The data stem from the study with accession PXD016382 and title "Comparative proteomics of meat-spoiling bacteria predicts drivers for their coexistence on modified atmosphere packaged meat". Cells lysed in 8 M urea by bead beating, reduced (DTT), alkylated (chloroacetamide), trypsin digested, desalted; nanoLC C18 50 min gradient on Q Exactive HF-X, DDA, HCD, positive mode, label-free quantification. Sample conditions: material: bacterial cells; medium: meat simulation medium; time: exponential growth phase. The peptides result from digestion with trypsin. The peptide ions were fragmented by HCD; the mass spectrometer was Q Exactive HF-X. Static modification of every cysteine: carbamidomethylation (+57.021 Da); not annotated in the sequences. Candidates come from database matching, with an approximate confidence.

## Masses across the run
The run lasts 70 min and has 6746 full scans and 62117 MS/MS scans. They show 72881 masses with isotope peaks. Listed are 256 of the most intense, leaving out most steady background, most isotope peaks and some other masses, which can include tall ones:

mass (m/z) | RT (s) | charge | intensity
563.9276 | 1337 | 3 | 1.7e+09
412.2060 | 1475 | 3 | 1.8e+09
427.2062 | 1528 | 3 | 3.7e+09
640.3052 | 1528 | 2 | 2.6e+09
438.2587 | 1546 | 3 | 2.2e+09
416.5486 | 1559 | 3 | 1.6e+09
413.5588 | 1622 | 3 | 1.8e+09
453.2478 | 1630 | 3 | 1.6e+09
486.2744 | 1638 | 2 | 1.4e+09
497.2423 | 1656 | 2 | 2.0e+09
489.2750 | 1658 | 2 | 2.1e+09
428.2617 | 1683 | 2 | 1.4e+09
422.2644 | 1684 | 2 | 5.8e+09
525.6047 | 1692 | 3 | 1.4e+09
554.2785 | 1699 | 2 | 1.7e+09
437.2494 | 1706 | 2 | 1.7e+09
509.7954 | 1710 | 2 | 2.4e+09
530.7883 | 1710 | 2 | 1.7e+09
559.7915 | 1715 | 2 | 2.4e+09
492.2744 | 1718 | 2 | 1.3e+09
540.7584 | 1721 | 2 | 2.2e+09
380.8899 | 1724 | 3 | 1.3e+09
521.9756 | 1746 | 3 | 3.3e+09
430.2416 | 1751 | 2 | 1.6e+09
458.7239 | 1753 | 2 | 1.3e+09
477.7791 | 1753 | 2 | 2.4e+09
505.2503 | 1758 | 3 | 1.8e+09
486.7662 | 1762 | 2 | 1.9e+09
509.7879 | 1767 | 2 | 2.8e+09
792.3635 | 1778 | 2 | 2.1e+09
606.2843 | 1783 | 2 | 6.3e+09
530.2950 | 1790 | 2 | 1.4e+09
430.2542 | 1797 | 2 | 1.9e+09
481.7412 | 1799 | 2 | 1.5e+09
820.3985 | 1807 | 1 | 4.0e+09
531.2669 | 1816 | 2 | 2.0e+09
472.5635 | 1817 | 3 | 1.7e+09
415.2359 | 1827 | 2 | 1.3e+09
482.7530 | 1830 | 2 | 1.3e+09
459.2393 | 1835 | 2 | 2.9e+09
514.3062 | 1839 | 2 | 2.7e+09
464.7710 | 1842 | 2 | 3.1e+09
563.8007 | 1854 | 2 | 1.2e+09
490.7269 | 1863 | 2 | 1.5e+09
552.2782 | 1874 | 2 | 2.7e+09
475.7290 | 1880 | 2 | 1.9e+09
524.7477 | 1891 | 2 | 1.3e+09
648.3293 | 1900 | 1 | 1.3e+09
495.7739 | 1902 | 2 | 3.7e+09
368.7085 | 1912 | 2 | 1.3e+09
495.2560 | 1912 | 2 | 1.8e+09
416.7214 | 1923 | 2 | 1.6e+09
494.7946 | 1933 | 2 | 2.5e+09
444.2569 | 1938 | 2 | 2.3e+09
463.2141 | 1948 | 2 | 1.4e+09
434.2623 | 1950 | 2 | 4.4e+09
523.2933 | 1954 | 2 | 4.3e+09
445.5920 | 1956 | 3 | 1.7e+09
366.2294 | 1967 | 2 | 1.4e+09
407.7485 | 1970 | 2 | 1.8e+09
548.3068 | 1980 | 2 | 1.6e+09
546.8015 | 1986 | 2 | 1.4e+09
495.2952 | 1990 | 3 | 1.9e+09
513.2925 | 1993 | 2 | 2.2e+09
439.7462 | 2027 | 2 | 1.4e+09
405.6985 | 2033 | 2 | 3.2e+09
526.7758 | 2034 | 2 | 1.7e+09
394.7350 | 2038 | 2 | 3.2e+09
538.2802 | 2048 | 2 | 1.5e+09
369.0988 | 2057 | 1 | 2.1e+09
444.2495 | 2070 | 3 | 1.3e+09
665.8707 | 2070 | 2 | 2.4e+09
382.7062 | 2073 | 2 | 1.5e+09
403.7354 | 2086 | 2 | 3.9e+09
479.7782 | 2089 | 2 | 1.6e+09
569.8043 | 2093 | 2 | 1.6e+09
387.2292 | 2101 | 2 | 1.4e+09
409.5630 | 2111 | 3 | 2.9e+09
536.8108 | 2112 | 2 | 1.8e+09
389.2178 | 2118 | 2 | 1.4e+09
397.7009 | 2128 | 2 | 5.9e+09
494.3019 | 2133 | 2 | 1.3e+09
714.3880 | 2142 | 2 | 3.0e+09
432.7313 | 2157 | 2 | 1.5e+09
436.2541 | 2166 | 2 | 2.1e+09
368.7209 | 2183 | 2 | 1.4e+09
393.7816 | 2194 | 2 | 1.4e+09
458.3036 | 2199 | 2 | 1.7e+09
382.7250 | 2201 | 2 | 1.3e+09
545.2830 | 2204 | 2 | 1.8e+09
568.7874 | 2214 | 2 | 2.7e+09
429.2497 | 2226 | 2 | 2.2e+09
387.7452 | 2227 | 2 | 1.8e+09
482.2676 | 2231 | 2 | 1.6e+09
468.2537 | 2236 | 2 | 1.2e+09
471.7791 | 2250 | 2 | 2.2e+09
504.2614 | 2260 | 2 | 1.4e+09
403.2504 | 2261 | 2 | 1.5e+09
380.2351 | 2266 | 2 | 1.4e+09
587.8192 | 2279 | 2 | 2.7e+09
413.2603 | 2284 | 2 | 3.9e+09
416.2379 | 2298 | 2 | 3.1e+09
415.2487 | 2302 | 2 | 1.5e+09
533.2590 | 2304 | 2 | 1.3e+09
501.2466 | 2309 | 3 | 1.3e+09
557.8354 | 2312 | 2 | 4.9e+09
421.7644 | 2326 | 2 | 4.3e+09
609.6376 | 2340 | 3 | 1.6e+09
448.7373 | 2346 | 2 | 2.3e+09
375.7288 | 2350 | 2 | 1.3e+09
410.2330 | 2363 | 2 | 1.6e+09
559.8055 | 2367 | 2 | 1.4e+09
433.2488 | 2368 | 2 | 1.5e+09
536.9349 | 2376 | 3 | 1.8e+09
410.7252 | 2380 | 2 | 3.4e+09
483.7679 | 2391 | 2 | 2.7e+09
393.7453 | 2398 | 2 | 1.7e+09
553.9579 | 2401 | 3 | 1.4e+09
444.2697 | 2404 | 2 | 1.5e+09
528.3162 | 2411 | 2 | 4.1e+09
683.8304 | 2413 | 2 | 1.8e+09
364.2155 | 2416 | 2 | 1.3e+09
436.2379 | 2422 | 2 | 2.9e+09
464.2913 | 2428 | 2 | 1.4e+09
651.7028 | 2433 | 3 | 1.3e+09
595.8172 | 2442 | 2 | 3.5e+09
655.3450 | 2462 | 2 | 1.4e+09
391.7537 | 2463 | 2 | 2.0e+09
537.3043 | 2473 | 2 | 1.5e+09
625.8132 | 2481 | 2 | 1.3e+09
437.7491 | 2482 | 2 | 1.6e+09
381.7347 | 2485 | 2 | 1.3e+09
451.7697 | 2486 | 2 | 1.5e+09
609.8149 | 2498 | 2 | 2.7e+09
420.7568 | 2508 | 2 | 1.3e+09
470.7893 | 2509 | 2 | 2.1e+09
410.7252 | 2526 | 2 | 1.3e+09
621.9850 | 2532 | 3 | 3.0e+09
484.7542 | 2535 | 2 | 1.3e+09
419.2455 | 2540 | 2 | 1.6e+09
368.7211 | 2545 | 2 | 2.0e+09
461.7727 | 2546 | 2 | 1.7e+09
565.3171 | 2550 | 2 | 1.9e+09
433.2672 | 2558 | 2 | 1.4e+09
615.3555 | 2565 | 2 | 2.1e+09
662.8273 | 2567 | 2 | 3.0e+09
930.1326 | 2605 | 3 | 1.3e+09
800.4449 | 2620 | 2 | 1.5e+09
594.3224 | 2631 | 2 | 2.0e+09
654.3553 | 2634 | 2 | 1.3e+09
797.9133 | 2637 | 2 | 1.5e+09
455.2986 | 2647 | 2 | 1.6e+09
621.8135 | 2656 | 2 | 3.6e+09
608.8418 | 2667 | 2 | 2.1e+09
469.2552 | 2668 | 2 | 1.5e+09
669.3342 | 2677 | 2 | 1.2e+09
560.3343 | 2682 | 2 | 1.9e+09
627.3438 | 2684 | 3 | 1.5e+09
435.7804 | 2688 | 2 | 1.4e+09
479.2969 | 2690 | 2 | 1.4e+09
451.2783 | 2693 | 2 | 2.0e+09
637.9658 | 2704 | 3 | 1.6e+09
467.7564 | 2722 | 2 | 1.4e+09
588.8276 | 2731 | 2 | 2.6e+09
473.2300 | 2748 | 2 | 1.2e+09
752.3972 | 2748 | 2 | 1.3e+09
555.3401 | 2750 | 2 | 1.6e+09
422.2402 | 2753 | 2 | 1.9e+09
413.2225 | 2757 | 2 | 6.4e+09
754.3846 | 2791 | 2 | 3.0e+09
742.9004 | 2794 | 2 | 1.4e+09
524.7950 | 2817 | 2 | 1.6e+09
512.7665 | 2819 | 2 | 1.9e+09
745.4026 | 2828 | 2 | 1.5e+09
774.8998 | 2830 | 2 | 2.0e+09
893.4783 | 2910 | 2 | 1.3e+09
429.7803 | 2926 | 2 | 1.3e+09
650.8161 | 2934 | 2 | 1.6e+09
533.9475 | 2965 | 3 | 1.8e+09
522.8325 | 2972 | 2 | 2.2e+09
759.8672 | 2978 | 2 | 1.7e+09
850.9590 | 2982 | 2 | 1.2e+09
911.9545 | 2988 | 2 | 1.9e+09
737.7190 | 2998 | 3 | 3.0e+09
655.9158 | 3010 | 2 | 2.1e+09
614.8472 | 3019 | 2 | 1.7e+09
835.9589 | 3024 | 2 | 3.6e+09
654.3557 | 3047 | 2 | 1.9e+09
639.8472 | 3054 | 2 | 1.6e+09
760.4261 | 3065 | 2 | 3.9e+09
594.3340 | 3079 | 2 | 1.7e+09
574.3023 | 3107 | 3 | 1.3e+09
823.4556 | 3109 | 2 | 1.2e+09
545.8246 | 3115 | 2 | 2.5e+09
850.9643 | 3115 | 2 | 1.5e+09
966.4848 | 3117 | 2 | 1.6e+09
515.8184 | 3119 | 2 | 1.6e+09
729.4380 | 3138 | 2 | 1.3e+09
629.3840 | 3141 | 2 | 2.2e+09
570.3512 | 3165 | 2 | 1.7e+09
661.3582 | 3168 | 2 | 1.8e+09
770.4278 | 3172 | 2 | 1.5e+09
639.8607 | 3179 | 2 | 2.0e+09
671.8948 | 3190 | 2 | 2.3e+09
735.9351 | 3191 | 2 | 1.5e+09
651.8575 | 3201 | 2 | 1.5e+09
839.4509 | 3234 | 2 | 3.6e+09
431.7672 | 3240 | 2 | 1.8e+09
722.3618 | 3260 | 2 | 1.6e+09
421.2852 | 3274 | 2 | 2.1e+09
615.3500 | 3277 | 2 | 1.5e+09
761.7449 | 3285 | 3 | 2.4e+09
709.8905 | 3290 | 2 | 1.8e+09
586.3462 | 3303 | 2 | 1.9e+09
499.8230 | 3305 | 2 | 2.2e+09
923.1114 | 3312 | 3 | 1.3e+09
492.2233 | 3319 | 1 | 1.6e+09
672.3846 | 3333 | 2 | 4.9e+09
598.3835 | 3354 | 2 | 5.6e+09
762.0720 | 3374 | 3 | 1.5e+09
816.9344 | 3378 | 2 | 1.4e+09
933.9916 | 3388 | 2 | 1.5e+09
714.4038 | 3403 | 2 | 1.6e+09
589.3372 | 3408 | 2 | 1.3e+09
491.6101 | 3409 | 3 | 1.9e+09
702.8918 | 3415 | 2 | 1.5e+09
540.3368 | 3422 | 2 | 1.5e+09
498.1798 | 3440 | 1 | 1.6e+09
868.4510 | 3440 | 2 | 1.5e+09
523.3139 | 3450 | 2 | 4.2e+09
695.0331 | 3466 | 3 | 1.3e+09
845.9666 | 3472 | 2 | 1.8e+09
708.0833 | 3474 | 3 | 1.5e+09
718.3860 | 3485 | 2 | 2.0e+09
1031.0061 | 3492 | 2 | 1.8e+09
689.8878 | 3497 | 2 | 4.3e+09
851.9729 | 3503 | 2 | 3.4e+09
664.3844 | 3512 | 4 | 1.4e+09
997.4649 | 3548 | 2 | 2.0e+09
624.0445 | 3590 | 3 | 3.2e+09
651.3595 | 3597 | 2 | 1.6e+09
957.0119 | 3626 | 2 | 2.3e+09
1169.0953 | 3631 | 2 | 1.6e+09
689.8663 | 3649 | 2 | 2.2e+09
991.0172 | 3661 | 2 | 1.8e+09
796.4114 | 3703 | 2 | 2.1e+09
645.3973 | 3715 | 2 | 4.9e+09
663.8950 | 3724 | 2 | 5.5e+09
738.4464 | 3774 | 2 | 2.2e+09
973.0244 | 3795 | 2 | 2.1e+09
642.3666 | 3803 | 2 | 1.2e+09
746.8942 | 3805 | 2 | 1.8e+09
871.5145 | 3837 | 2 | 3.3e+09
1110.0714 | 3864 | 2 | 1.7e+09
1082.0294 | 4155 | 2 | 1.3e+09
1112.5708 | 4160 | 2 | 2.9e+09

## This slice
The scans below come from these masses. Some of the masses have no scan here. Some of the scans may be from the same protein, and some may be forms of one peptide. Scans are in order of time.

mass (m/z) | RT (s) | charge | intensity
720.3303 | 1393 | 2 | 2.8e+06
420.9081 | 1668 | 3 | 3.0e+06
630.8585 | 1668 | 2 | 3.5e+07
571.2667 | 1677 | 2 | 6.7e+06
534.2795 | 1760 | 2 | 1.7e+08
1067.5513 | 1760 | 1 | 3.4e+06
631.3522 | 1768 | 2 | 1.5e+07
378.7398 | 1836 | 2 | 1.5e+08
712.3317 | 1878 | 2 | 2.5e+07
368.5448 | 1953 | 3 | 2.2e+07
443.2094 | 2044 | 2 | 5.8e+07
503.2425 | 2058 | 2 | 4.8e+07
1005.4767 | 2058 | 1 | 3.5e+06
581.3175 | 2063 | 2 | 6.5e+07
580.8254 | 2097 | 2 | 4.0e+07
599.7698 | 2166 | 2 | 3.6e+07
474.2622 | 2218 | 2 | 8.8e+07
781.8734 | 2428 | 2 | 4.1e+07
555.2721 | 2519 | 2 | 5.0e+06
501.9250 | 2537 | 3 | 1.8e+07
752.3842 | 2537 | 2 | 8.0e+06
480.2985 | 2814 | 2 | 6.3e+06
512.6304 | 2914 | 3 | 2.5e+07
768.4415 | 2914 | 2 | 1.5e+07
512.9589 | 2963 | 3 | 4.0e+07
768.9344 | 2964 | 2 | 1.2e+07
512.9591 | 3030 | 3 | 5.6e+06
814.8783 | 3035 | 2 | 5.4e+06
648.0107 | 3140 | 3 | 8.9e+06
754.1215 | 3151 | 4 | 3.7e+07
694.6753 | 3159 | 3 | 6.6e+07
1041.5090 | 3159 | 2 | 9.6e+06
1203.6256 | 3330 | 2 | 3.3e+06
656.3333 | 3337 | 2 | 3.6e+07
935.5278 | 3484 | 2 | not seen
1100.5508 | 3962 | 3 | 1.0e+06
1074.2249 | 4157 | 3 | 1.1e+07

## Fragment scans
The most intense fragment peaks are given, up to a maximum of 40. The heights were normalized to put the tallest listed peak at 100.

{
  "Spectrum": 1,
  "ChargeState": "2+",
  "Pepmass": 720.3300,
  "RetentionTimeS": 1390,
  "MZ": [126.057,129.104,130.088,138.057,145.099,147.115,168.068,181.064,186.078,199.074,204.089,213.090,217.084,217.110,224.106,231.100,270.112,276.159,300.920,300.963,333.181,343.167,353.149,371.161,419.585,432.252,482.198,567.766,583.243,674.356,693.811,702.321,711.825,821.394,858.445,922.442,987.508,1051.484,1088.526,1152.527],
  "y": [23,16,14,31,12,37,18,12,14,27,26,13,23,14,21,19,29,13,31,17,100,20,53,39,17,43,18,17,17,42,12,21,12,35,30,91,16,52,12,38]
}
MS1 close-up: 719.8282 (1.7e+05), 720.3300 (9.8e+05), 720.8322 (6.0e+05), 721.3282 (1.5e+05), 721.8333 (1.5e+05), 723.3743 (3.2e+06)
Matched peaks: y1 +K 147.12, y2 +E 276.16, y3 +G 333.18, y4 +V 432.25, y6 +NQ 674.36, y7 +M(+15.99) 821.39, y8 +T 922.44, y9 +E 1051.48, y10 +T 1152.53, b2 +ES 217.08, y1-18 129.10, y1-17 130.09, y8-64 858.45, y10-18^2 567.77, b2-18 199.07, b3-18 270.11, b4-18 371.16, int(TE-18) 213.09, int(TE) 231.10
Putative peptide: ESATETM(+15.99)NQVGEK - 99%

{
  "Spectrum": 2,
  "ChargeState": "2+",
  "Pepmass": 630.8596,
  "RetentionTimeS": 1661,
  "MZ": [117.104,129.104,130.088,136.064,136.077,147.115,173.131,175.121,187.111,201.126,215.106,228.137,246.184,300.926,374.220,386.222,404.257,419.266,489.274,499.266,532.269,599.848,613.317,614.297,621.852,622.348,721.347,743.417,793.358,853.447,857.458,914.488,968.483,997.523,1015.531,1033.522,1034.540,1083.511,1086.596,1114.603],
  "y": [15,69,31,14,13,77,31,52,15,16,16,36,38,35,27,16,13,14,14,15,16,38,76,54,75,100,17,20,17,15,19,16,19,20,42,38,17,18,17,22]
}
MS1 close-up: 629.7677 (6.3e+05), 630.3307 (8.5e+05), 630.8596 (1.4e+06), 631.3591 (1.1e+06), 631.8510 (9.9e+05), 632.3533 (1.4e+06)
Matched peaks: y1 +K 147.12, y2 +V 246.18, y4 +GT 404.26, b7 743.42, b8 +N 857.46, b9 +G 914.49, b10 +T 1015.53, b11 +V 1114.60, y1-18 129.10, y1-17 130.09, y11-18 1086.60, b10-18 997.52, b10-18^2 499.27, parent-18^2 621.85, parent-17^2 622.35
Putative peptide: RLEASSVNGTVK - 90%

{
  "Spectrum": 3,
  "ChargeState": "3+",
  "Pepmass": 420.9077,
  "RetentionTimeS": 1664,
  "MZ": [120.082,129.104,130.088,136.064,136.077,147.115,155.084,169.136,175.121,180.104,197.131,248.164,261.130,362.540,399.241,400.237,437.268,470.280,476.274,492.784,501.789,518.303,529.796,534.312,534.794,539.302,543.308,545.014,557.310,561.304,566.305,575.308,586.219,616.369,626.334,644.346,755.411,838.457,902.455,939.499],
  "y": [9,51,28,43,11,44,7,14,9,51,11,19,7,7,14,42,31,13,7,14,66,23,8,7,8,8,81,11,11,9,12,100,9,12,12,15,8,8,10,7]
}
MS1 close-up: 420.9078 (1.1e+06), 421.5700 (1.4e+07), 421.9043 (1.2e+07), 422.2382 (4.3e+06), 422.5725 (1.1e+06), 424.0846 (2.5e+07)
Matched peaks: y1 +K 147.12, y5 518.30, b3 +RLE 399.24, b4 +A 470.28, b5 +S 557.31, b6 +S 644.35, y1-18 129.10, y1-17 130.09, b5-18 539.30, b6-18 626.33
Putative peptide: RLEASSVNGTVK - 99%

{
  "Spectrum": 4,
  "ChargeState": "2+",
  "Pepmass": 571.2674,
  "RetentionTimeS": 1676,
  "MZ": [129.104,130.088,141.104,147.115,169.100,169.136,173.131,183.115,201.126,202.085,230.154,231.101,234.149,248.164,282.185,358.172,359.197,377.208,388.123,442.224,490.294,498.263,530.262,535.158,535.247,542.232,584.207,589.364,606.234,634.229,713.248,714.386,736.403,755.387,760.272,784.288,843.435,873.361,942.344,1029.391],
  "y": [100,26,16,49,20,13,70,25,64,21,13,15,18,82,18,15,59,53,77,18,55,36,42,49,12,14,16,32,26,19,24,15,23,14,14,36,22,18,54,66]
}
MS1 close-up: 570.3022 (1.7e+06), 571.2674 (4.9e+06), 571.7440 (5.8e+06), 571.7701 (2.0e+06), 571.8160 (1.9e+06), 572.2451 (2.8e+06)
Matched peaks: y1 +K 147.12, y2 +T 248.16, y3 +E 377.21, y4 +I 490.29, y5 +V 589.36, y6 +M(+15.99) 736.40, y7^2 +M(+15.99) 442.22, y1-18 129.10, y1-17 130.09, y2-18 230.15, y3-18 359.20, b3-18 388.12, b4-18 535.16, b5-18 634.23, a2 231.10
Putative peptide: EEM(+15.99)M(+15.99)VIETK - 99%

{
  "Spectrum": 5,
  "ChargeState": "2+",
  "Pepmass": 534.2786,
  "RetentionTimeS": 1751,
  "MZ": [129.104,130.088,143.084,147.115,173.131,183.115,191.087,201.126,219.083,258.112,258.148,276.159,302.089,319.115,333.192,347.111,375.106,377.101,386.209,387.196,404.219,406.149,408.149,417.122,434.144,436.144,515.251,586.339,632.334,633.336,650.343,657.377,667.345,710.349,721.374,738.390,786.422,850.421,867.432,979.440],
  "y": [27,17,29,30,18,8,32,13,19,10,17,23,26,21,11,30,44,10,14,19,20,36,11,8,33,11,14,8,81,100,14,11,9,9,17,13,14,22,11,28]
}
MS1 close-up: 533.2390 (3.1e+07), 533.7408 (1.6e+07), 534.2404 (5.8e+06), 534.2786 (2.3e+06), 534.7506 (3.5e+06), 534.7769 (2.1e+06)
Matched peaks: y1 +K 147.12, y6 667.35, y7 +A 738.39, y8 +E 867.43, b2 +VT 201.13, y1-18 129.10, y1-17 130.09, b2-18 183.12, a2 173.13
Putative peptide: VTEASTQFGK - 90%
Probably mixed in: SMEAAM(+15.99)VTGR [z=2] - b2 219.08, y3 333.19, y6 650.34, y7 721.37, y8 850.42

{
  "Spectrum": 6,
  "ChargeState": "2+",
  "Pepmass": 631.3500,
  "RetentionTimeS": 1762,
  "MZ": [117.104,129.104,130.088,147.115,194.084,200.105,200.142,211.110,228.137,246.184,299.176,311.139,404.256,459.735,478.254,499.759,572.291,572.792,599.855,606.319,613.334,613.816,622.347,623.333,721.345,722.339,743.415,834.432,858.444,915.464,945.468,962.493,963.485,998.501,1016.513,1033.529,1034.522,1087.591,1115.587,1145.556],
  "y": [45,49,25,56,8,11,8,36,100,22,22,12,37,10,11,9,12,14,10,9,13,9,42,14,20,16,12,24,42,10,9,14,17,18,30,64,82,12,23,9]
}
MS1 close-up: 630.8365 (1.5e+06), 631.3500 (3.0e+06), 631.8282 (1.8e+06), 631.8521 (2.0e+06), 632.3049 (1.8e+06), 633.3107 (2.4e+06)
Against scan 2, this peptide measures about 0.98 Da heavier. Shared peaks include that scan's b7, y1, y2 and y4. Moved by the same mass: scan 2's b8 to 858.44, b9 to 915.46, b10 to 1016.51, b11 to 1115.59.
Matched peaks: y1 +K 147.12, y2 +V 246.18, y4 +GT 404.26, b7 743.42, b8 +N(+0.98) 858.44, b9 +G 915.46, b10 +T 1016.51, b11 +V 1115.59, y1-18 129.10, y1-17 130.09, b10-18 998.50, b10-18^2 499.76, a11 1087.59, parent-18^2 622.35
Putative peptide: RLEASSVN(+0.98)GTVK - 90%

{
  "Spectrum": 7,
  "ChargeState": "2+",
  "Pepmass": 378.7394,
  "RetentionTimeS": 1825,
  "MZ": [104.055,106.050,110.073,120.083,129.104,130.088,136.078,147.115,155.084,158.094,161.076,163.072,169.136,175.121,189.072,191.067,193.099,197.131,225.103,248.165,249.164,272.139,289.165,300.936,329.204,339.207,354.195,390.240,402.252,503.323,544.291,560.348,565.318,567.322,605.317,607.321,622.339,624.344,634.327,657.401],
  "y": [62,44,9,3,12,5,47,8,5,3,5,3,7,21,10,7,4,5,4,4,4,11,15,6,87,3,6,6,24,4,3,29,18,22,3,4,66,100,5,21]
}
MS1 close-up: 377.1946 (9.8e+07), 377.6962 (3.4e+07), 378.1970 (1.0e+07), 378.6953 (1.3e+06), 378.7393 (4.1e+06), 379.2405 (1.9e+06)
Matched peaks: y1 +K 147.12, y2 +T 248.17, y4 +AA 390.24, y5 +I 503.32, y6 +G 560.35, y7 +P 657.40, y7^2 329.20, b2 +VP 197.13, y1-18 129.10, y1-17 130.09, a2 169.14, int(PGIA) 339.21
Putative peptide: VPGIAATK - 99%

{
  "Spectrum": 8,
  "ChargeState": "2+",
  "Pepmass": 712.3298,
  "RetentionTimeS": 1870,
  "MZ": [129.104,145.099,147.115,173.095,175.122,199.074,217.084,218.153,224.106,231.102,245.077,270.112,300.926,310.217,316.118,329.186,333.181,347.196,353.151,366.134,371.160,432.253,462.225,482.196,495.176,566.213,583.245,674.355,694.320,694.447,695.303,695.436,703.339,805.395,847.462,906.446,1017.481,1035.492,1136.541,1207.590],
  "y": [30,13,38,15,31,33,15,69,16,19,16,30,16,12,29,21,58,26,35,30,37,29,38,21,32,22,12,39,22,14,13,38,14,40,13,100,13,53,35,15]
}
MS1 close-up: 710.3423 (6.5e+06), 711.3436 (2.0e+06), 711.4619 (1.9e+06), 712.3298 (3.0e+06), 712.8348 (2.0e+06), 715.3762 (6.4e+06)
Compared with scan 1, the neutral mass is about 16.00 Da lighter. Shared peaks include that scan's b2, y1, y3, y4 and y6. Shifted by that mass: that scan's y7 to 805.40, y8 to 906.45, y9 to 1035.49, y10 to 1136.54.
Matched peaks: y1 +K 147.12, y3 +GE 333.18, y4 +V 432.25, y6 +NQ 674.36, y7 +M 805.40, y8 +T 906.45, y9 +E 1035.49, y10 +T 1136.54, b2 +ES 217.08, y1-18 129.10, y9-18 1017.48, b2-18 199.07, b3-18 270.11, b4-18 371.16, int(AT-28) 145.10, int(AT) 173.10, int(TE) 231.10
Putative peptide: ESATETMNQVGEK - 99%

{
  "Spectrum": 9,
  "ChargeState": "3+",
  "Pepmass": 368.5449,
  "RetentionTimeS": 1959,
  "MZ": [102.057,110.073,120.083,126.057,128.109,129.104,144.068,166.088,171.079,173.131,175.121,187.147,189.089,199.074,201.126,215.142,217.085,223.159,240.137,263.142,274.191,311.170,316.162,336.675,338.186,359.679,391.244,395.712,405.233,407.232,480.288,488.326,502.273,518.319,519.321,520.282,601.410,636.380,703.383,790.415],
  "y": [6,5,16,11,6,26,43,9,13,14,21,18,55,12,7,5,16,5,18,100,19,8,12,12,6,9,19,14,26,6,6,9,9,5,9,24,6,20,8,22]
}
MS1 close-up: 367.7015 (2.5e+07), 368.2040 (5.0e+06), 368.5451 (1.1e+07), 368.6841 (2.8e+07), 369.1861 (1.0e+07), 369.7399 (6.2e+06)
Matched peaks: y1 +R 175.12, y6 703.38, y7 +S 790.42, y7^2 395.71, b2 +VT 201.13, a2 173.13
Putative peptide: VTLSGDDLKR - 90%

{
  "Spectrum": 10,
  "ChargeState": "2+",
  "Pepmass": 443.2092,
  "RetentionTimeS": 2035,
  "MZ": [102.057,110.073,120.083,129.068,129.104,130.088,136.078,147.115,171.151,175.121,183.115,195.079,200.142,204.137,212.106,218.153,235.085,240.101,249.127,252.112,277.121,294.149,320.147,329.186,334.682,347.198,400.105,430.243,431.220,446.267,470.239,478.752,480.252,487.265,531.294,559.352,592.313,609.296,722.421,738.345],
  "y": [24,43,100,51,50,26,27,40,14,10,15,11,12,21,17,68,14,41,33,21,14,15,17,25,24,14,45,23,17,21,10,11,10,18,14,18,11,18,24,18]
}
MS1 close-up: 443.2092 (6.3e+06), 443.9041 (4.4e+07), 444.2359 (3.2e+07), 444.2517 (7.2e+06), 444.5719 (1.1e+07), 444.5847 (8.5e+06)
Matched peaks: y1 +K 147.12, y2 +G 204.14, y4 +FE 480.25, y5 +E 609.30, y6 +E 738.35, b2 +FE 277.12, y1-18 129.10, y1-17 130.09, a2 249.13, imm. E 102.06, imm. F 120.08
Putative peptide: FEEFEGK - 99%
Probably mixed in: EQVNHYLVEAK [z=3] - y2 218.15, y3 347.20, y4 446.27, y5 559.35, y6 722.42

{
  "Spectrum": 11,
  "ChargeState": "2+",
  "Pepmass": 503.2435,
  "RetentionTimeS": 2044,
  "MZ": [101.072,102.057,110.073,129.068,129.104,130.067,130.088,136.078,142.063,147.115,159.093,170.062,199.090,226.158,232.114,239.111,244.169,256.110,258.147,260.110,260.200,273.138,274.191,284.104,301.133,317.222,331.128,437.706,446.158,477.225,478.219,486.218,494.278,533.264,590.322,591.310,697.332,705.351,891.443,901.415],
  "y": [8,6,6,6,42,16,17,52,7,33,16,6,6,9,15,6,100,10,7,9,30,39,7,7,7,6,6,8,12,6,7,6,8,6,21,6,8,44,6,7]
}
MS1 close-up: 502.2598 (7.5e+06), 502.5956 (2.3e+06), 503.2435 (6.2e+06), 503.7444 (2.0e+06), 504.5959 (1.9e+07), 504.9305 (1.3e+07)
Matched peaks: y1 +K 147.12, y2 +I 260.20, y5 +SQD 590.32, y6 +D 705.35, b2 +NW 301.13, y1-18 129.10, y1-17 130.09, y7-17^2 437.71, b2-17 284.10, a2 273.14, int(DSQ) 331.13, int(DSQD) 446.16, imm. Q 101.07, imm. W 159.09
Putative peptide: NWDSQDIK - 98%

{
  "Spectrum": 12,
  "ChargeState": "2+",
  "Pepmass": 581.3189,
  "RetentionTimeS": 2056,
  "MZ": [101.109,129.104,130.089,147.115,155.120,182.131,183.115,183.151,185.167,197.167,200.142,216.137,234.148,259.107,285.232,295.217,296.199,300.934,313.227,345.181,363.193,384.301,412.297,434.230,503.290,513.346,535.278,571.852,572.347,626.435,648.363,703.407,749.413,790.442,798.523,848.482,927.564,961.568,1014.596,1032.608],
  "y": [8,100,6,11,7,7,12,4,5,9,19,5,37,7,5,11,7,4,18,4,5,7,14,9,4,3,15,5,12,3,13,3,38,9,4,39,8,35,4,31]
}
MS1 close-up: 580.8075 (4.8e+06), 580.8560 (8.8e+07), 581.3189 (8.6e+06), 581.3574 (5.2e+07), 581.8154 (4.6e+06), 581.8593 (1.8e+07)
Matched peaks: y1 +K 147.12, y5 503.29, y7 +TV 703.41, y8 +S 790.44, b3 +SGN 259.11, y1-18 129.10, y1-17 130.09, y3-18 313.23, imm. K 101.11
Putative peptide: SGNLSTVN(+0.98)GAIK - 70%

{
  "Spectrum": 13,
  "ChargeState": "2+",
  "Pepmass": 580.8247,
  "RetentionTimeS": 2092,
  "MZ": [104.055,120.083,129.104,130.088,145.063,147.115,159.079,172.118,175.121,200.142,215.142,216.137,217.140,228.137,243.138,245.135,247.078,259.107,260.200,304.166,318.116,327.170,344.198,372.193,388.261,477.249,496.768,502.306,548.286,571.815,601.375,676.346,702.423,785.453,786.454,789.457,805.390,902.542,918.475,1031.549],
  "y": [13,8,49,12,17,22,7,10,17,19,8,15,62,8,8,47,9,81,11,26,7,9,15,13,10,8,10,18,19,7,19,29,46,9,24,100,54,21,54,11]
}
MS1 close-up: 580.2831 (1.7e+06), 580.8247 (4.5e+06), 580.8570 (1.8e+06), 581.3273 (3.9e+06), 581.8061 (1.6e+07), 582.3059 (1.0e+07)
Matched peaks: y1 +K 147.12, y2 +I 260.20, y4 +GA 388.26, y5 +N 502.31, y6 +V 601.38, y7 +T 702.42, y8 +S 789.46, y9 +L 902.54, b2 +SG 145.06, b3 +N 259.11, b4 +L 372.19, y1-18 129.10, y1-17 130.09, a4 344.20, parent-18^2 571.82, int(NL-28) 200.14, int(NL) 228.14
Putative peptide: SGNLSTVNGAIK - 99%
Probably mixed in: MLIEQANTSR [z=2] - y1 175.12, b2 245.14, y4 477.25, y5 548.29, y6 676.35, y7 805.39, y8 918.48

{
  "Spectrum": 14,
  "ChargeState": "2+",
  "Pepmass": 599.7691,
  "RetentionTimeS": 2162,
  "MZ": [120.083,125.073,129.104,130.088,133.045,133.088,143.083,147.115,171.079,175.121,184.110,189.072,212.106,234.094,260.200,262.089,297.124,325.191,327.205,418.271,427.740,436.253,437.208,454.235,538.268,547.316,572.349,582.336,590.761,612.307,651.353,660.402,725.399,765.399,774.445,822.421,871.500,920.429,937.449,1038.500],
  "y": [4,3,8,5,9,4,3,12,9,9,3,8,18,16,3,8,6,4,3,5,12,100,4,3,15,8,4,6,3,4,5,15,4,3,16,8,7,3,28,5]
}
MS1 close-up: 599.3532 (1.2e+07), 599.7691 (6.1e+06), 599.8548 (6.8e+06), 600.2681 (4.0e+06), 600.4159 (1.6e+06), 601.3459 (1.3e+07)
Matched peaks: y1 +R 175.12, y4 +TFD 538.27, y5 +I 651.35, y6 +N 765.40, y7 +G 822.42, y8 +N(+0.98) 937.45, y9 +T 1038.50, b2 +CT 262.09, y8-17 920.43, a1 133.05, a2 234.09, parent-18^2 590.76, imm. F 120.08
Putative peptide: CTN(+0.98)GNITFDR - 99%

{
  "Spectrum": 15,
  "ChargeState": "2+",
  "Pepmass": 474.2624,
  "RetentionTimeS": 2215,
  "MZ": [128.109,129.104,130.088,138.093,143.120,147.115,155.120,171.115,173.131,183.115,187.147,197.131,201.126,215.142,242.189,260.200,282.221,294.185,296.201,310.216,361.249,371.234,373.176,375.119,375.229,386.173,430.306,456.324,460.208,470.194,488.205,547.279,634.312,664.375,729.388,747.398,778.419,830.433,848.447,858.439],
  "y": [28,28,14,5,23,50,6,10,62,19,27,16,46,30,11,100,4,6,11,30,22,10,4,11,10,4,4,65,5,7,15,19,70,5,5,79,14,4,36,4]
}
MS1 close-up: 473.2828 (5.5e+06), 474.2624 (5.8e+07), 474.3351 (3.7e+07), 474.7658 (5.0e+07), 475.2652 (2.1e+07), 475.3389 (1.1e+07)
Relative to scan 9, the neutral mass is about 156.10 Da lighter. Shared peaks include that scan's b2. Shifted by that mass: scan 9's y6 to 547.28 (y5 here), y7 to 634.31 (y6 here).
Matched peaks: y1 +K 147.12, y2 +L 260.20, y3 +D 375.23, y5 +GD 547.28, y6 +S 634.31, y7 +L 747.40, y8 +T 848.45, b2 +VT 201.13, y1-18 129.10, y1-17 130.09, y2-18 242.19, y7-18 729.39, y8-18 830.43, b2-18 183.12, b3-18 296.20, a2 173.13, int(TL-28) 187.15, int(TL-18) 197.13, int(TL) 215.14, int(LSGD) 373.18, int(SGDD) 375.12
Putative peptide: VTLSGDDLK - 99%

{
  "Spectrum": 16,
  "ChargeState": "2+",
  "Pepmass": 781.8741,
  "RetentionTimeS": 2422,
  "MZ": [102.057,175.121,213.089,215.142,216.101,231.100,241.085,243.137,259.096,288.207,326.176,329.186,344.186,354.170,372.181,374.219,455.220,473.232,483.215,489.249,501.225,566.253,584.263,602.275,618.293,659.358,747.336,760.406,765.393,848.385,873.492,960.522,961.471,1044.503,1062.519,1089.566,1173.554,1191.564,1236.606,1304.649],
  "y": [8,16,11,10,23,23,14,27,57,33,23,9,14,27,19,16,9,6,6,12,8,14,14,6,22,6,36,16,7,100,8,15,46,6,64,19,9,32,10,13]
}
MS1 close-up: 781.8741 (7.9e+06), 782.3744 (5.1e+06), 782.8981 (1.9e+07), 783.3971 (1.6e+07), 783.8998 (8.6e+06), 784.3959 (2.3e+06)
Matched peaks: y1 +R 175.12, y3 +QA 374.22, y4 +D 489.25, y5 +E 618.29, y6 +E 747.34, y7 +T 848.39, y8 +L 961.47, y9 +T 1062.52, y10 +E 1191.56, y11 +L 1304.65, b2 +EE 259.10, b3 +L 372.18, b4 +E 501.23, b5 +T 602.28, y9-18 1044.50, y10-18 1173.55, b2-18 241.09, b3-18 354.17, b4-18 483.22, b5-18 584.26, a1 102.06, a2 231.10, a3 344.19, a4 473.23, int(TL) 215.14, int(EL) 243.14
Putative peptide: EELETLTEEDQAR - 99%

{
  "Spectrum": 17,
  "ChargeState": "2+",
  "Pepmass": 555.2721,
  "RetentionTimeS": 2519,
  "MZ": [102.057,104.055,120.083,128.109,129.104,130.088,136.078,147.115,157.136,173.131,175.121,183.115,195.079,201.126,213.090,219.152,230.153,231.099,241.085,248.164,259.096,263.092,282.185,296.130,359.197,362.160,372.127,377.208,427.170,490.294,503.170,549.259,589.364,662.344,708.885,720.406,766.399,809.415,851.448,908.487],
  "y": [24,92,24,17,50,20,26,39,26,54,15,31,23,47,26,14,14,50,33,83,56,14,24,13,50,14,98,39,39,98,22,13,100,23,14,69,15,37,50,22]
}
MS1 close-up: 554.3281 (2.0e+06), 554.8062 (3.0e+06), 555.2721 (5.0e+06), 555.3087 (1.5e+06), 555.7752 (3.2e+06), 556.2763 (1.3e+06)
Against scan 4, the neutral mass is about 31.99 Da lighter. Shared peaks include scan 4's y1, y2, y3, y4 and y5.
Matched peaks: y1 +K 147.12, y2 +T 248.16, y3 +E 377.21, y4 +I 490.29, y5 +V 589.36, y6 +M 720.41, y7 +M 851.45, b2 +EE 259.10, y1-18 129.10, y1-17 130.09, y2-18 230.15, y3-18 359.20, b2-18 241.09, b3-18 372.13, b4-18 503.17, a1 102.06, a2 231.10, int(MM) 263.09, int(MMV) 362.16, imm. M 104.06
Putative peptide: EEMMVIETK - 99%

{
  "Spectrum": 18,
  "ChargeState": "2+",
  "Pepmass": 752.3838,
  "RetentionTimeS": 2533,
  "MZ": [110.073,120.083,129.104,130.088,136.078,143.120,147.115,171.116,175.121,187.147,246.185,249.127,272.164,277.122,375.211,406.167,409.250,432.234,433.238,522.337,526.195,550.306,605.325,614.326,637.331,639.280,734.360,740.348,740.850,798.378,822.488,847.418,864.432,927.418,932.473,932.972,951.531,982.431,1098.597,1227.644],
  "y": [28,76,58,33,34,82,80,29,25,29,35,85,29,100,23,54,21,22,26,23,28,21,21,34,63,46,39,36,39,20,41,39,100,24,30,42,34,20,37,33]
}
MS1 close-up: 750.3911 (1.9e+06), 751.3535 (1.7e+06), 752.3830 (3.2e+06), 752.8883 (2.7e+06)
Relative to scan 10, this peptide measures about 618.35 Da heavier. Shared peaks include that scan's b2 and y1. Shifted by that mass: scan 10's y2 to 822.49 (y7 here), y4 to 1098.60 (y9 here), y5 to 1227.64 (y10 here).
Matched peaks: y1 +K 147.12, y2 +V 246.19, y3 +Y 409.25, y4 +I 522.34, y7 +GKD 822.49, y8 +E 951.53, y9 +F 1098.60, y10 +E 1227.64, y10^2 614.33, b2 +FE 277.12, b3 +E 406.17, b8 982.43, y1-18 129.10, y1-17 130.09, y10-18^2 605.33, a2 249.13, imm. F 120.08, imm. Y 136.08
Putative peptide: FEEFEGKDIYVK - 99%

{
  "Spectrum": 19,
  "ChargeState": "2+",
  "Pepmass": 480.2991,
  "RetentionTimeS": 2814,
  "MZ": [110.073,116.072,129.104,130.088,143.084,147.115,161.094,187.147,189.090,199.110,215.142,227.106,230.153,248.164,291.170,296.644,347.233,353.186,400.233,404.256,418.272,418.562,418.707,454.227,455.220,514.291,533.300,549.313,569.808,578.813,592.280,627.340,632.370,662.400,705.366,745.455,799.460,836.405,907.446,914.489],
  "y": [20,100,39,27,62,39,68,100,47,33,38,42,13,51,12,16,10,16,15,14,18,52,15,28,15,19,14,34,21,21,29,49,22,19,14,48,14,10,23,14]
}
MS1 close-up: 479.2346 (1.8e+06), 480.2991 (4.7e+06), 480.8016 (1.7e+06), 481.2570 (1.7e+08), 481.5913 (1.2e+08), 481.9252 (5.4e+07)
Matched peaks: y1 +K 147.12, y5 632.37, y6 +L 745.46, b2 +TI 215.14, y1-17 130.09, a2 187.15
Putative peptide: TILEDKLK - 90%

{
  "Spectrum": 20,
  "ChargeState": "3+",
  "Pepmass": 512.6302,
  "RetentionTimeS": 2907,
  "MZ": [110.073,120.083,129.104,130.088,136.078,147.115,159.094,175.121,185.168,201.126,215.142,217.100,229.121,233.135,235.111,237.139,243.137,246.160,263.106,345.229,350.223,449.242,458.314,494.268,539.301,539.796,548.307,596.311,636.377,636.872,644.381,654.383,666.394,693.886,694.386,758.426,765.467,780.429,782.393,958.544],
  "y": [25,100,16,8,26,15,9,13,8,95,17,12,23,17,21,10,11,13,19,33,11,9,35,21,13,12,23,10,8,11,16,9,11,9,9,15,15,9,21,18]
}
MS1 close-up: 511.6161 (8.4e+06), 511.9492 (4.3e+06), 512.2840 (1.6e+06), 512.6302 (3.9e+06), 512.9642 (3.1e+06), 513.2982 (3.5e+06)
Matched peaks: y1 +R 175.12, y2 +A 246.16, y3 +V 345.23, y4 +I 458.31, y6 +GE 644.38, y7 +N 758.43, y9 +SI 958.54, y10^2 +H 548.31, y12^2 +LV 654.38, b2 +DL 229.12, y10-18^2 539.30, y10-17^2 539.80, a2 201.13, int(EI-28) 215.14, int(VH) 237.14, int(EI) 243.14, int(LVH) 350.22, imm. H 110.07
Putative peptide: DLLVHSINGEIVAR - 99%

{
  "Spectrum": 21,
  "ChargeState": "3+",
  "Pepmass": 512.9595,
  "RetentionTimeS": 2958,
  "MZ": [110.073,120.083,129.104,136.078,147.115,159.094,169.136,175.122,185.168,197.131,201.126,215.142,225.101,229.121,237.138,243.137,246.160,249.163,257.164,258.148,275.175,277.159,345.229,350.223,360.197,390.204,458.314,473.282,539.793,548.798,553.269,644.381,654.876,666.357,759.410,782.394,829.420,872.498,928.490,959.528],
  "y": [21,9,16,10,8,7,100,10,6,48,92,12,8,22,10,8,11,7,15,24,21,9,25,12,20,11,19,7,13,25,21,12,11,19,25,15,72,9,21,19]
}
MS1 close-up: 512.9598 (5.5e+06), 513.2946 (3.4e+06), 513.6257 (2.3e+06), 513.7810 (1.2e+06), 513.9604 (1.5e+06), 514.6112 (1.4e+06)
Relative to scan 20, this peptide measures about 0.99 Da heavier. Recurring here: that scan's b2, y1, y2, y3, y4 and y6. Shifted by that mass, divided by the ion's charge: that scan's y7 to 759.41, y9 to 959.53, y10^2 to 548.80, y12^2 to 654.88.
Matched peaks: y1 +R 175.12, y2 +A 246.16, y3 +V 345.23, y4 +I 458.31, y6 +GE 644.38, y7 +N(+0.98) 759.41, y8 +I 872.50, y9 +S 959.53, y10^2 +H 548.80, y12^2 +LV 654.88, b2 +DL 229.12, y10-18^2 539.79, a2 201.13, int(LVH) 350.22, imm. H 110.07
Putative peptide: DLLVHSIN(+0.98)GEIVAR - 99%

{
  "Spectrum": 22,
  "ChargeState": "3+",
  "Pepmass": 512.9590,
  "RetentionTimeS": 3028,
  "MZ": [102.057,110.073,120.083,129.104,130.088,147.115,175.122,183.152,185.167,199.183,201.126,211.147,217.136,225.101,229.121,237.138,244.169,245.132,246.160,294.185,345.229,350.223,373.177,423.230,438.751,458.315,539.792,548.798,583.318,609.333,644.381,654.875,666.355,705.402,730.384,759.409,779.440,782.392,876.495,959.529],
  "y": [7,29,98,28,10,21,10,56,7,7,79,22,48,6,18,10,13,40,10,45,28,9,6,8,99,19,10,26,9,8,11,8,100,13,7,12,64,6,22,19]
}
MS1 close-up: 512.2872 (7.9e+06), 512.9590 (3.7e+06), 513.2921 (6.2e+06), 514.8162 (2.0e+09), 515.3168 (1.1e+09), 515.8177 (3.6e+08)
The same precursor as scan 21. Shared peaks include that scan's y2, y3, y4, y6, y7, y9, y10^2 and y12^2.
Matched peaks: y1 +R 175.12, y2 +A 246.16, y3 +V 345.23, y4 +I 458.32, y5^2 +E 294.19, y6 +G 644.38, y7 +N(+0.98) 759.41, y9 +SI 959.53, y10^2 +H 548.80, y12^2 +LV 654.88, b2 +DL 229.12, y10-18^2 539.79, a2 201.13, int(LVH) 350.22, int(SIN(+0.98)G) 373.18, imm. E 102.06, imm. H 110.07
Putative peptide: DLLVHSIN(+0.98)GEIVAR - 95%

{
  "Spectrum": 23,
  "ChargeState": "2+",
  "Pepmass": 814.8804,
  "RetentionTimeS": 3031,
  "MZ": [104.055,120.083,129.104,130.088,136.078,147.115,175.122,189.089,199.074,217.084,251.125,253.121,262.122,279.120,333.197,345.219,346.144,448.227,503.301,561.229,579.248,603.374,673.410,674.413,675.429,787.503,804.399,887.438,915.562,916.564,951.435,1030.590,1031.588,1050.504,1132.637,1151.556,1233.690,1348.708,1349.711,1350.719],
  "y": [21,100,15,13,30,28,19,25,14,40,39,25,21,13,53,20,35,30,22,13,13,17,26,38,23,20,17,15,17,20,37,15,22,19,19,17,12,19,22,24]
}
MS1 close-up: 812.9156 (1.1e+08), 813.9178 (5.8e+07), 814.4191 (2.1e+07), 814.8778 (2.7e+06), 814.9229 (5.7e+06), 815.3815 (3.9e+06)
Matched peaks: y1 +K 147.12, y2 +W 333.20, y3 +D 448.23, y6 +ENI 804.40, y7 +M(+15.99) 951.44, y8 +V 1050.50, y9 +T 1151.56, b2 +DT 217.08, b5 +FNT 579.25, y1-18 129.10, y1-17 130.09, y7-64 887.44, b2-18 199.07, b3-18 346.14, a2 189.09, int(FN) 262.12, imm. M 104.06, imm. F 120.08
Putative peptide: DTFNTVM(+15.99)ENIDWK - 99%

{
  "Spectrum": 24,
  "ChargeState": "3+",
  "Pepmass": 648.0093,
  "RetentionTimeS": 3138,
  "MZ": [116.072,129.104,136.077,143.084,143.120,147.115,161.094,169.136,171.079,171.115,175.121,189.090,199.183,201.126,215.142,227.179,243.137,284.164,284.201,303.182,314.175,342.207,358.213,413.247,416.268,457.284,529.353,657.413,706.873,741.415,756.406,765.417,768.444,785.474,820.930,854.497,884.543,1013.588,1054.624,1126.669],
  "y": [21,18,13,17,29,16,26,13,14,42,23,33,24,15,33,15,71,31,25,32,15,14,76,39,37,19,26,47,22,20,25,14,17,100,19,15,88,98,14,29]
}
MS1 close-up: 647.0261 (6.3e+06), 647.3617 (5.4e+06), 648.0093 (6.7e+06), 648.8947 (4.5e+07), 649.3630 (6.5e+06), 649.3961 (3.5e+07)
Matched peaks: y1 +K 147.12, y3 +PN 358.21, y4 +V 457.28, y6 +FH 741.42, y7 +L 854.50, y9 +SL 1054.62, y12^2 +NDE 706.87, y13^2 +V 756.41, y14^2 +E 820.93, b2 +ST 189.09, y1-18 129.10, b2-18 171.08, b3-18 284.16, a2 161.09, int(IEV) 342.21
Putative peptide: STIEVNDESLLFHVPNK - 99%
Probably mixed in: VAIEVQQILQR [z=2] - b2 171.12, y1 175.12, b3 284.20, y2 303.18, b4 413.25, y3 416.27, y4 529.35, y5 657.41, y6 785.47, y7 884.54, y8 1013.59, y9 1126.67

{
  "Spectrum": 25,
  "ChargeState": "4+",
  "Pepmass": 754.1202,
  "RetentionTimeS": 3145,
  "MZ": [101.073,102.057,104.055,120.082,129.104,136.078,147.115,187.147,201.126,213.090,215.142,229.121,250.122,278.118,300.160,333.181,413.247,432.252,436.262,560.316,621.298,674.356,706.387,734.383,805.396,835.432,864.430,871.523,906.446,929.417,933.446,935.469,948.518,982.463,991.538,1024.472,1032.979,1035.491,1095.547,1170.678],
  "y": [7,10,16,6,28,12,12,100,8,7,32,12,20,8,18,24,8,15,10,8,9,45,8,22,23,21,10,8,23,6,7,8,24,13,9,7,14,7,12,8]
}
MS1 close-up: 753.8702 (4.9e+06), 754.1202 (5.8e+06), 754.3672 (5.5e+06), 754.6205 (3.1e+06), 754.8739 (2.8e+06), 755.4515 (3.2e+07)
Matched peaks: y1 +K 147.12, y3 +GE 333.18, y4 +V 432.25, y5 +Q 560.32, y6 +N 674.36, y7 +M 805.40, y8 +T 906.45, y9 +E 1035.49, y18^2 1032.98, y24^3 933.45, b2 +TI 215.14, b6 706.39, b7 +E 835.43, b8 +L 948.52, y1-18 129.10, y18-17^2 1024.47, a2 187.15, int(PD) 213.09, imm. Q 101.07, imm. E 102.06, imm. M 104.06, imm. F 120.08
Putative peptide: TITDKFELPDDWKESATETMNQVGEK selected as M+1 - 90%

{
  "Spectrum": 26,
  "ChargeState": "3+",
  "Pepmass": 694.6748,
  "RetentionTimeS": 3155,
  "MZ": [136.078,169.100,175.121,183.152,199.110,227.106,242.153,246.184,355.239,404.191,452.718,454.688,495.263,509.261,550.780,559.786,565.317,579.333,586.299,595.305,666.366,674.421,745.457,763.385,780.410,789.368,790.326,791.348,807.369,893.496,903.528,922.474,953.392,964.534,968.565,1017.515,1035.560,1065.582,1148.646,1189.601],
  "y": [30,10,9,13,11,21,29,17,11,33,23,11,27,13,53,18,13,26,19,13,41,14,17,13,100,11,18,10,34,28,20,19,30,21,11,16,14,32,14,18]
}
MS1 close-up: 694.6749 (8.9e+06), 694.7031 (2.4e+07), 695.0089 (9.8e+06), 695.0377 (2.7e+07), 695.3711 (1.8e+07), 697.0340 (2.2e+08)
Matched peaks: y2 +VK 246.18, y6 674.42, y7 +A 745.46, y9 +SA 903.53, y11^2 +PE 565.32, b6 790.33, b7 +Y 953.39, imm. Y 136.08
Putative peptide: FDHEFNYPESAASIIDVK - 90%

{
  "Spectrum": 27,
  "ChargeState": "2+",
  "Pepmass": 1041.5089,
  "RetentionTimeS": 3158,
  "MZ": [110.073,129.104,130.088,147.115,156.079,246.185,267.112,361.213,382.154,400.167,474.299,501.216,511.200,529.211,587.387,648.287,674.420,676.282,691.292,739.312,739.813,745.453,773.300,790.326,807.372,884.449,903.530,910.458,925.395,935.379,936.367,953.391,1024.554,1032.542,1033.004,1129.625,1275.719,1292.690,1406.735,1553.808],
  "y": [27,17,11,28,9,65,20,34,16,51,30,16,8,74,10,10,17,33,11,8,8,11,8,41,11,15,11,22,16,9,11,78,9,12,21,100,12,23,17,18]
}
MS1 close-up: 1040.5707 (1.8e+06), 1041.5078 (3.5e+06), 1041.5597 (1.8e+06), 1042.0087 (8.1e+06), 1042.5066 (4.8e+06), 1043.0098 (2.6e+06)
The same neutral mass as scan 26, in a different charge state and at about the same time. The peaks in common include that scan's b6, b7, y2, y6, y7 and y9.
Matched peaks: y1 +K 147.12, y2 +V 246.19, y3 +D 361.21, y4 +I 474.30, y5 +I 587.39, y6 +S 674.42, y7 +A 745.45, y9 +SA 903.53, y11 +PE 1129.63, y12 +Y 1292.69, y13 +N 1406.74, y14 +F 1553.81, y16^2 +HE 910.46, b3 +FDH 400.17, b4 +E 529.21, b5 +F 676.28, b6 +N 790.33, b7 +Y 953.39, y1-18 129.10, y1-17 130.09, b3-18 382.15, b4-18 511.20, b6-17 773.30, b7-18 935.38, b7-17 936.37, b13-18^2 739.31, b13-17^2 739.81, a4 501.22, a5 648.29, a7 925.40, parent-17^2 1033.00, int(HE) 267.11, imm. H 110.07
Putative peptide: FDHEFNYPESAASIIDVK - 99%

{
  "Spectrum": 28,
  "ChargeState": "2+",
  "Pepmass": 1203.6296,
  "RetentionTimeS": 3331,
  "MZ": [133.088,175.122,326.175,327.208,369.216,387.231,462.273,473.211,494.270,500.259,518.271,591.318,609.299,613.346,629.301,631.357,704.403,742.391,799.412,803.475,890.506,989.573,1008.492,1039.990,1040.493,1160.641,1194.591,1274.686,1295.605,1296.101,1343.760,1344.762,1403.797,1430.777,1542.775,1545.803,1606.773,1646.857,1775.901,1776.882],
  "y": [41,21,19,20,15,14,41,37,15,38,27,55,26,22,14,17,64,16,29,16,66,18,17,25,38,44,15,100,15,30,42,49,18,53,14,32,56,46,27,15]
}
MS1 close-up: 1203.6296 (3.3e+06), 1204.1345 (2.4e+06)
Matched peaks: y1 +R 175.12, y4 +STV 462.27, y5 +E 591.32, y6 +I 704.40, y7 +V 803.48, y8 +S 890.51, y9 +V 989.57, y11 +GN 1160.64, y12 +N 1274.69, y14 +GV 1430.78, y15 +D 1545.80, y16 +T 1646.86, y17 +E 1775.90, b4 387.23, b5 +M 518.27, b6 +L 631.36, b4-18 369.22, b5-18 500.26, b6-18 613.35, b7-18 742.39
Putative peptide: LTATMLETDGVNGNVSVIESTVR - 99%

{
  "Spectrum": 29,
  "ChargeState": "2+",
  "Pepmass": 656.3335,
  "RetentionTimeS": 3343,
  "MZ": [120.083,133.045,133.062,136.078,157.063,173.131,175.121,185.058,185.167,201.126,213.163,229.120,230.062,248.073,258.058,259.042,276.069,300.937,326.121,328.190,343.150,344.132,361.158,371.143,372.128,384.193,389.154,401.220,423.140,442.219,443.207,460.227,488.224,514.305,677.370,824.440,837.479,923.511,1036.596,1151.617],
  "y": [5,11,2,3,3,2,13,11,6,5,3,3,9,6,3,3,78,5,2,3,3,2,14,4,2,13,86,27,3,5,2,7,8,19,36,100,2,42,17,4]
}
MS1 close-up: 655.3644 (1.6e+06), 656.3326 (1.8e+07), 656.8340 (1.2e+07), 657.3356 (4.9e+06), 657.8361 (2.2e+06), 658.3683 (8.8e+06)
Matched peaks: y1 +R 175.12, y3 +PE 401.22, y4 +L 514.31, y5 +Y 677.37, y6 +F 824.44, y7 +V 923.51, y8 +L 1036.60, y9 +D 1151.62, b2 +CD 276.07, b3 +L 389.15, b4 +V 488.22, y3-17 384.19, b2-18 258.06, b3-18 371.14, a1 133.05, a2 248.07, a3 361.16, a4 460.23, int(LV-28) 185.17, int(DL-28) 201.13, int(LV) 213.16, int(DL) 229.12, int(DLV) 328.19, imm. F 120.08, imm. Y 136.08
Putative peptide: CDLVFYLPER - 99%

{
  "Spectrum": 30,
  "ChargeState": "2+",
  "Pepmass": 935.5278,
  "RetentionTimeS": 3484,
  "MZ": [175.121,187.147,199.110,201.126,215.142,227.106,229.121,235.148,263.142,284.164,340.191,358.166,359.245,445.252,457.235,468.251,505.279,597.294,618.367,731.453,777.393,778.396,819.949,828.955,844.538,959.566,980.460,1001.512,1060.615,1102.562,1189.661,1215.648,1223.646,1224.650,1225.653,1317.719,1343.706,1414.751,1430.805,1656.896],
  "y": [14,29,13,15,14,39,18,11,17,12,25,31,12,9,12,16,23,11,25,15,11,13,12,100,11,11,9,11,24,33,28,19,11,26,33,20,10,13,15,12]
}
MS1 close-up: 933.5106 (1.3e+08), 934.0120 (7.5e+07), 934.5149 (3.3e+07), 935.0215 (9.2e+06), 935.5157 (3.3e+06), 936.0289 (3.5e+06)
Matched peaks: no ion series assigned
Putative peptide: unidentified

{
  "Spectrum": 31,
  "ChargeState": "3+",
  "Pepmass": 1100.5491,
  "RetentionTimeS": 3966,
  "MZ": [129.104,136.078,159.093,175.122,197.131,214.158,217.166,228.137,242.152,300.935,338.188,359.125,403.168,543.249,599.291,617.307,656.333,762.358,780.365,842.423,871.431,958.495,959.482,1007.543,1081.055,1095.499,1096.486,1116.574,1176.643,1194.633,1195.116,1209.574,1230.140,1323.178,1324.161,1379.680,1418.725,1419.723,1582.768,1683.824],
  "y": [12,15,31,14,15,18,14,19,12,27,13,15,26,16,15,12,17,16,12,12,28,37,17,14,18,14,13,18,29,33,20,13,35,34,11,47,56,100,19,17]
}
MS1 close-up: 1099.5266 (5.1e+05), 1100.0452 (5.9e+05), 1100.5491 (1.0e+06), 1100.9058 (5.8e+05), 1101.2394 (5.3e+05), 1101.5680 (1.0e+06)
Matched peaks: no ion series assigned
Putative peptide: no confident match

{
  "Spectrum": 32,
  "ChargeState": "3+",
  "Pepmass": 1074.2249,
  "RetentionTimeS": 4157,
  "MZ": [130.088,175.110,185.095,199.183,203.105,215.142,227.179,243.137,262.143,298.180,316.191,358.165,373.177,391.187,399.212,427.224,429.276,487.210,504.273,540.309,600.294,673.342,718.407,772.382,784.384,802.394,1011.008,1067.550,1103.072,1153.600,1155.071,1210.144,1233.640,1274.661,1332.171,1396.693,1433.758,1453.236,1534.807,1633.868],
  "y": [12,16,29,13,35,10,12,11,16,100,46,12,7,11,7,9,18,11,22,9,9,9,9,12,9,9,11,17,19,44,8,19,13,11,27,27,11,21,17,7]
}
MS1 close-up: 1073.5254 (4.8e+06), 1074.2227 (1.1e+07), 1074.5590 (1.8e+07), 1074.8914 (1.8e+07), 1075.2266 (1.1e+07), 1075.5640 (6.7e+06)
Matched peaks: y2 +DK 262.14, y3 +E 391.19, y4 +L 504.27, y6 +TI 718.41, y10 1233.64, y12 +SL 1433.76, y13 +T 1534.81, y14 +V 1633.87, y17^2 +EEE 1011.01, y18^2 +L 1067.55, y19^2 +A 1103.07, y20^2 +T 1153.60, y21^2 +I 1210.14, y22^2 +E 1274.66, y23^2 +D 1332.17, y24^2 +E 1396.69, y25^2 +L 1453.24, b2 +TT 203.11, b3 +I 316.19, b4 +L 429.28, b7 +EDE 802.39, y1-17 130.09, y3-18 373.18, b2-18 185.10, b3-18 298.18, b5-18 540.31, b7-18 784.38, a2 175.11, int(IL-28) 199.18, int(TI) 215.14, int(IL) 227.18, int(LE) 243.14, int(LED) 358.17, int(LEDE) 487.21
Putative peptide: TTILEDEITALEEEVTSLEEEKTILEDK - 99%

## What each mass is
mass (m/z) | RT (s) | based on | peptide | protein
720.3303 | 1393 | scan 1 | ESATETM(+15.99)NQVGEK | Adhesin domain-containing protein (A0A7Z8G5Q1)
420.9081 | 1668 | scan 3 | RLEASSVNGTVK | Adhesin domain-containing protein (A0A7Z8G5Q1)
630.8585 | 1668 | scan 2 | RLEASSVNGTVK | Adhesin domain-containing protein (A0A7Z8G5Q1)
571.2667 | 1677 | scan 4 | EEM(+15.99)M(+15.99)VIETK | Adhesin domain-containing protein (A0A7Z8G5Q1)
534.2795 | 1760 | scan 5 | VTEASTQFGK | Adhesin domain-containing protein (A0A7Z8G5Q1)
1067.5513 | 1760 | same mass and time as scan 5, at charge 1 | VTEASTQFGK | Adhesin domain-containing protein (A0A7Z8G5Q1)
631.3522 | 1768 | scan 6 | RLEASSVN(+0.98)GTVK | Adhesin domain-containing protein (A0A7Z8G5Q1)
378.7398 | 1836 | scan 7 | VPGIAATK | Adhesin domain-containing protein (A0A7Z8G5Q1)
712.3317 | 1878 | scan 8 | ESATETMNQVGEK | Adhesin domain-containing protein (A0A7Z8G5Q1)
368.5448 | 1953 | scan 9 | VTLSGDDLKR | Adhesin domain-containing protein (A0A7Z8G5Q1)
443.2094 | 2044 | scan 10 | FEEFEGK | Adhesin domain-containing protein (A0A7Z8G5Q1)
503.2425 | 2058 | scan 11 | NWDSQDIK | Adhesin domain-containing protein (A0A7Z8G5Q1)
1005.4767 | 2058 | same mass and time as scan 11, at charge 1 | NWDSQDIK | Adhesin domain-containing protein (A0A7Z8G5Q1)
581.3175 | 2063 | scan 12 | SGNLSTVN(+0.98)GAIK (uncertain) | Adhesin domain-containing protein (A0A7Z8G5Q1), if the peptide is right
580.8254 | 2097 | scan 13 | SGNLSTVNGAIK | Adhesin domain-containing protein (A0A7Z8G5Q1)
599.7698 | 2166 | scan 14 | CTN(+0.98)GNITFDR | Adhesin domain-containing protein (A0A7Z8G5Q1)
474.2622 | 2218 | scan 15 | VTLSGDDLK | Adhesin domain-containing protein (A0A7Z8G5Q1)
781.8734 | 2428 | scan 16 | EELETLTEEDQAR | Adhesin domain-containing protein (A0A7Z8G5Q1)
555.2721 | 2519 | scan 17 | EEMMVIETK | Adhesin domain-containing protein (A0A7Z8G5Q1)
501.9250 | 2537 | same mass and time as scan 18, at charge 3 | FEEFEGKDIYVK | Adhesin domain-containing protein (A0A7Z8G5Q1)
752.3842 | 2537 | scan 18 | FEEFEGKDIYVK | Adhesin domain-containing protein (A0A7Z8G5Q1)
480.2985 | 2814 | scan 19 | TILEDKLK | Adhesin domain-containing protein (A0A7Z8G5Q1)
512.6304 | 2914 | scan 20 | DLLVHSINGEIVAR | Adhesin domain-containing protein (A0A7Z8G5Q1)
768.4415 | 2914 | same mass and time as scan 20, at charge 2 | DLLVHSINGEIVAR | Adhesin domain-containing protein (A0A7Z8G5Q1)
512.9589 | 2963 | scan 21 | DLLVHSIN(+0.98)GEIVAR | Adhesin domain-containing protein (A0A7Z8G5Q1)
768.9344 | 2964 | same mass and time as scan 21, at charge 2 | DLLVHSIN(+0.98)GEIVAR | Adhesin domain-containing protein (A0A7Z8G5Q1)
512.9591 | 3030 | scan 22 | DLLVHSIN(+0.98)GEIVAR | Adhesin domain-containing protein (A0A7Z8G5Q1)
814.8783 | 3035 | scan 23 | DTFNTVM(+15.99)ENIDWK | Adhesin domain-containing protein (A0A7Z8G5Q1)
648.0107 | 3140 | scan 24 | STIEVNDESLLFHVPNK | Adhesin domain-containing protein (A0A7Z8G5Q1)
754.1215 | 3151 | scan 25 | TITDKFELPDDWKESATETMNQVGEK selected as M+1 | Adhesin domain-containing protein (A0A7Z8G5Q1)
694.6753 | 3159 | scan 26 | FDHEFNYPESAASIIDVK | Adhesin domain-containing protein (A0A7Z8G5Q1)
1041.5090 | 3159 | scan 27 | FDHEFNYPESAASIIDVK | Adhesin domain-containing protein (A0A7Z8G5Q1)
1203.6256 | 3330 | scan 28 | LTATMLETDGVNGNVSVIESTVR | Adhesin domain-containing protein (A0A7Z8G5Q1)
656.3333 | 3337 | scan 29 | CDLVFYLPER | Adhesin domain-containing protein (A0A7Z8G5Q1)
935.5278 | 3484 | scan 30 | unknown | -
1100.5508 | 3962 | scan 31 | unknown | -
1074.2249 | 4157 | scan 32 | TTILEDEITALEEEVTSLEEEKTILEDK | Adhesin domain-containing protein (A0A7Z8G5Q1)

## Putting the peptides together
- Scans 1, 2, 3, 4, 5, 6, 7, 8, 9, 10, 11, 13, 14, 15, 16, 17, 18, 19, 20, 21, 22, 23, 24, 25, 26, 27, 28, 29 and 32: 22 peptides of Adhesin domain-containing protein (CKN69_00425, A0A7Z8G5Q1). These scans cover residues 126-177, 190-225, 229-241, 247-272, 282-289, 313-329, 333-342, 358-416 and 421-453 of its 523 residues. Scan 12 may belong here too.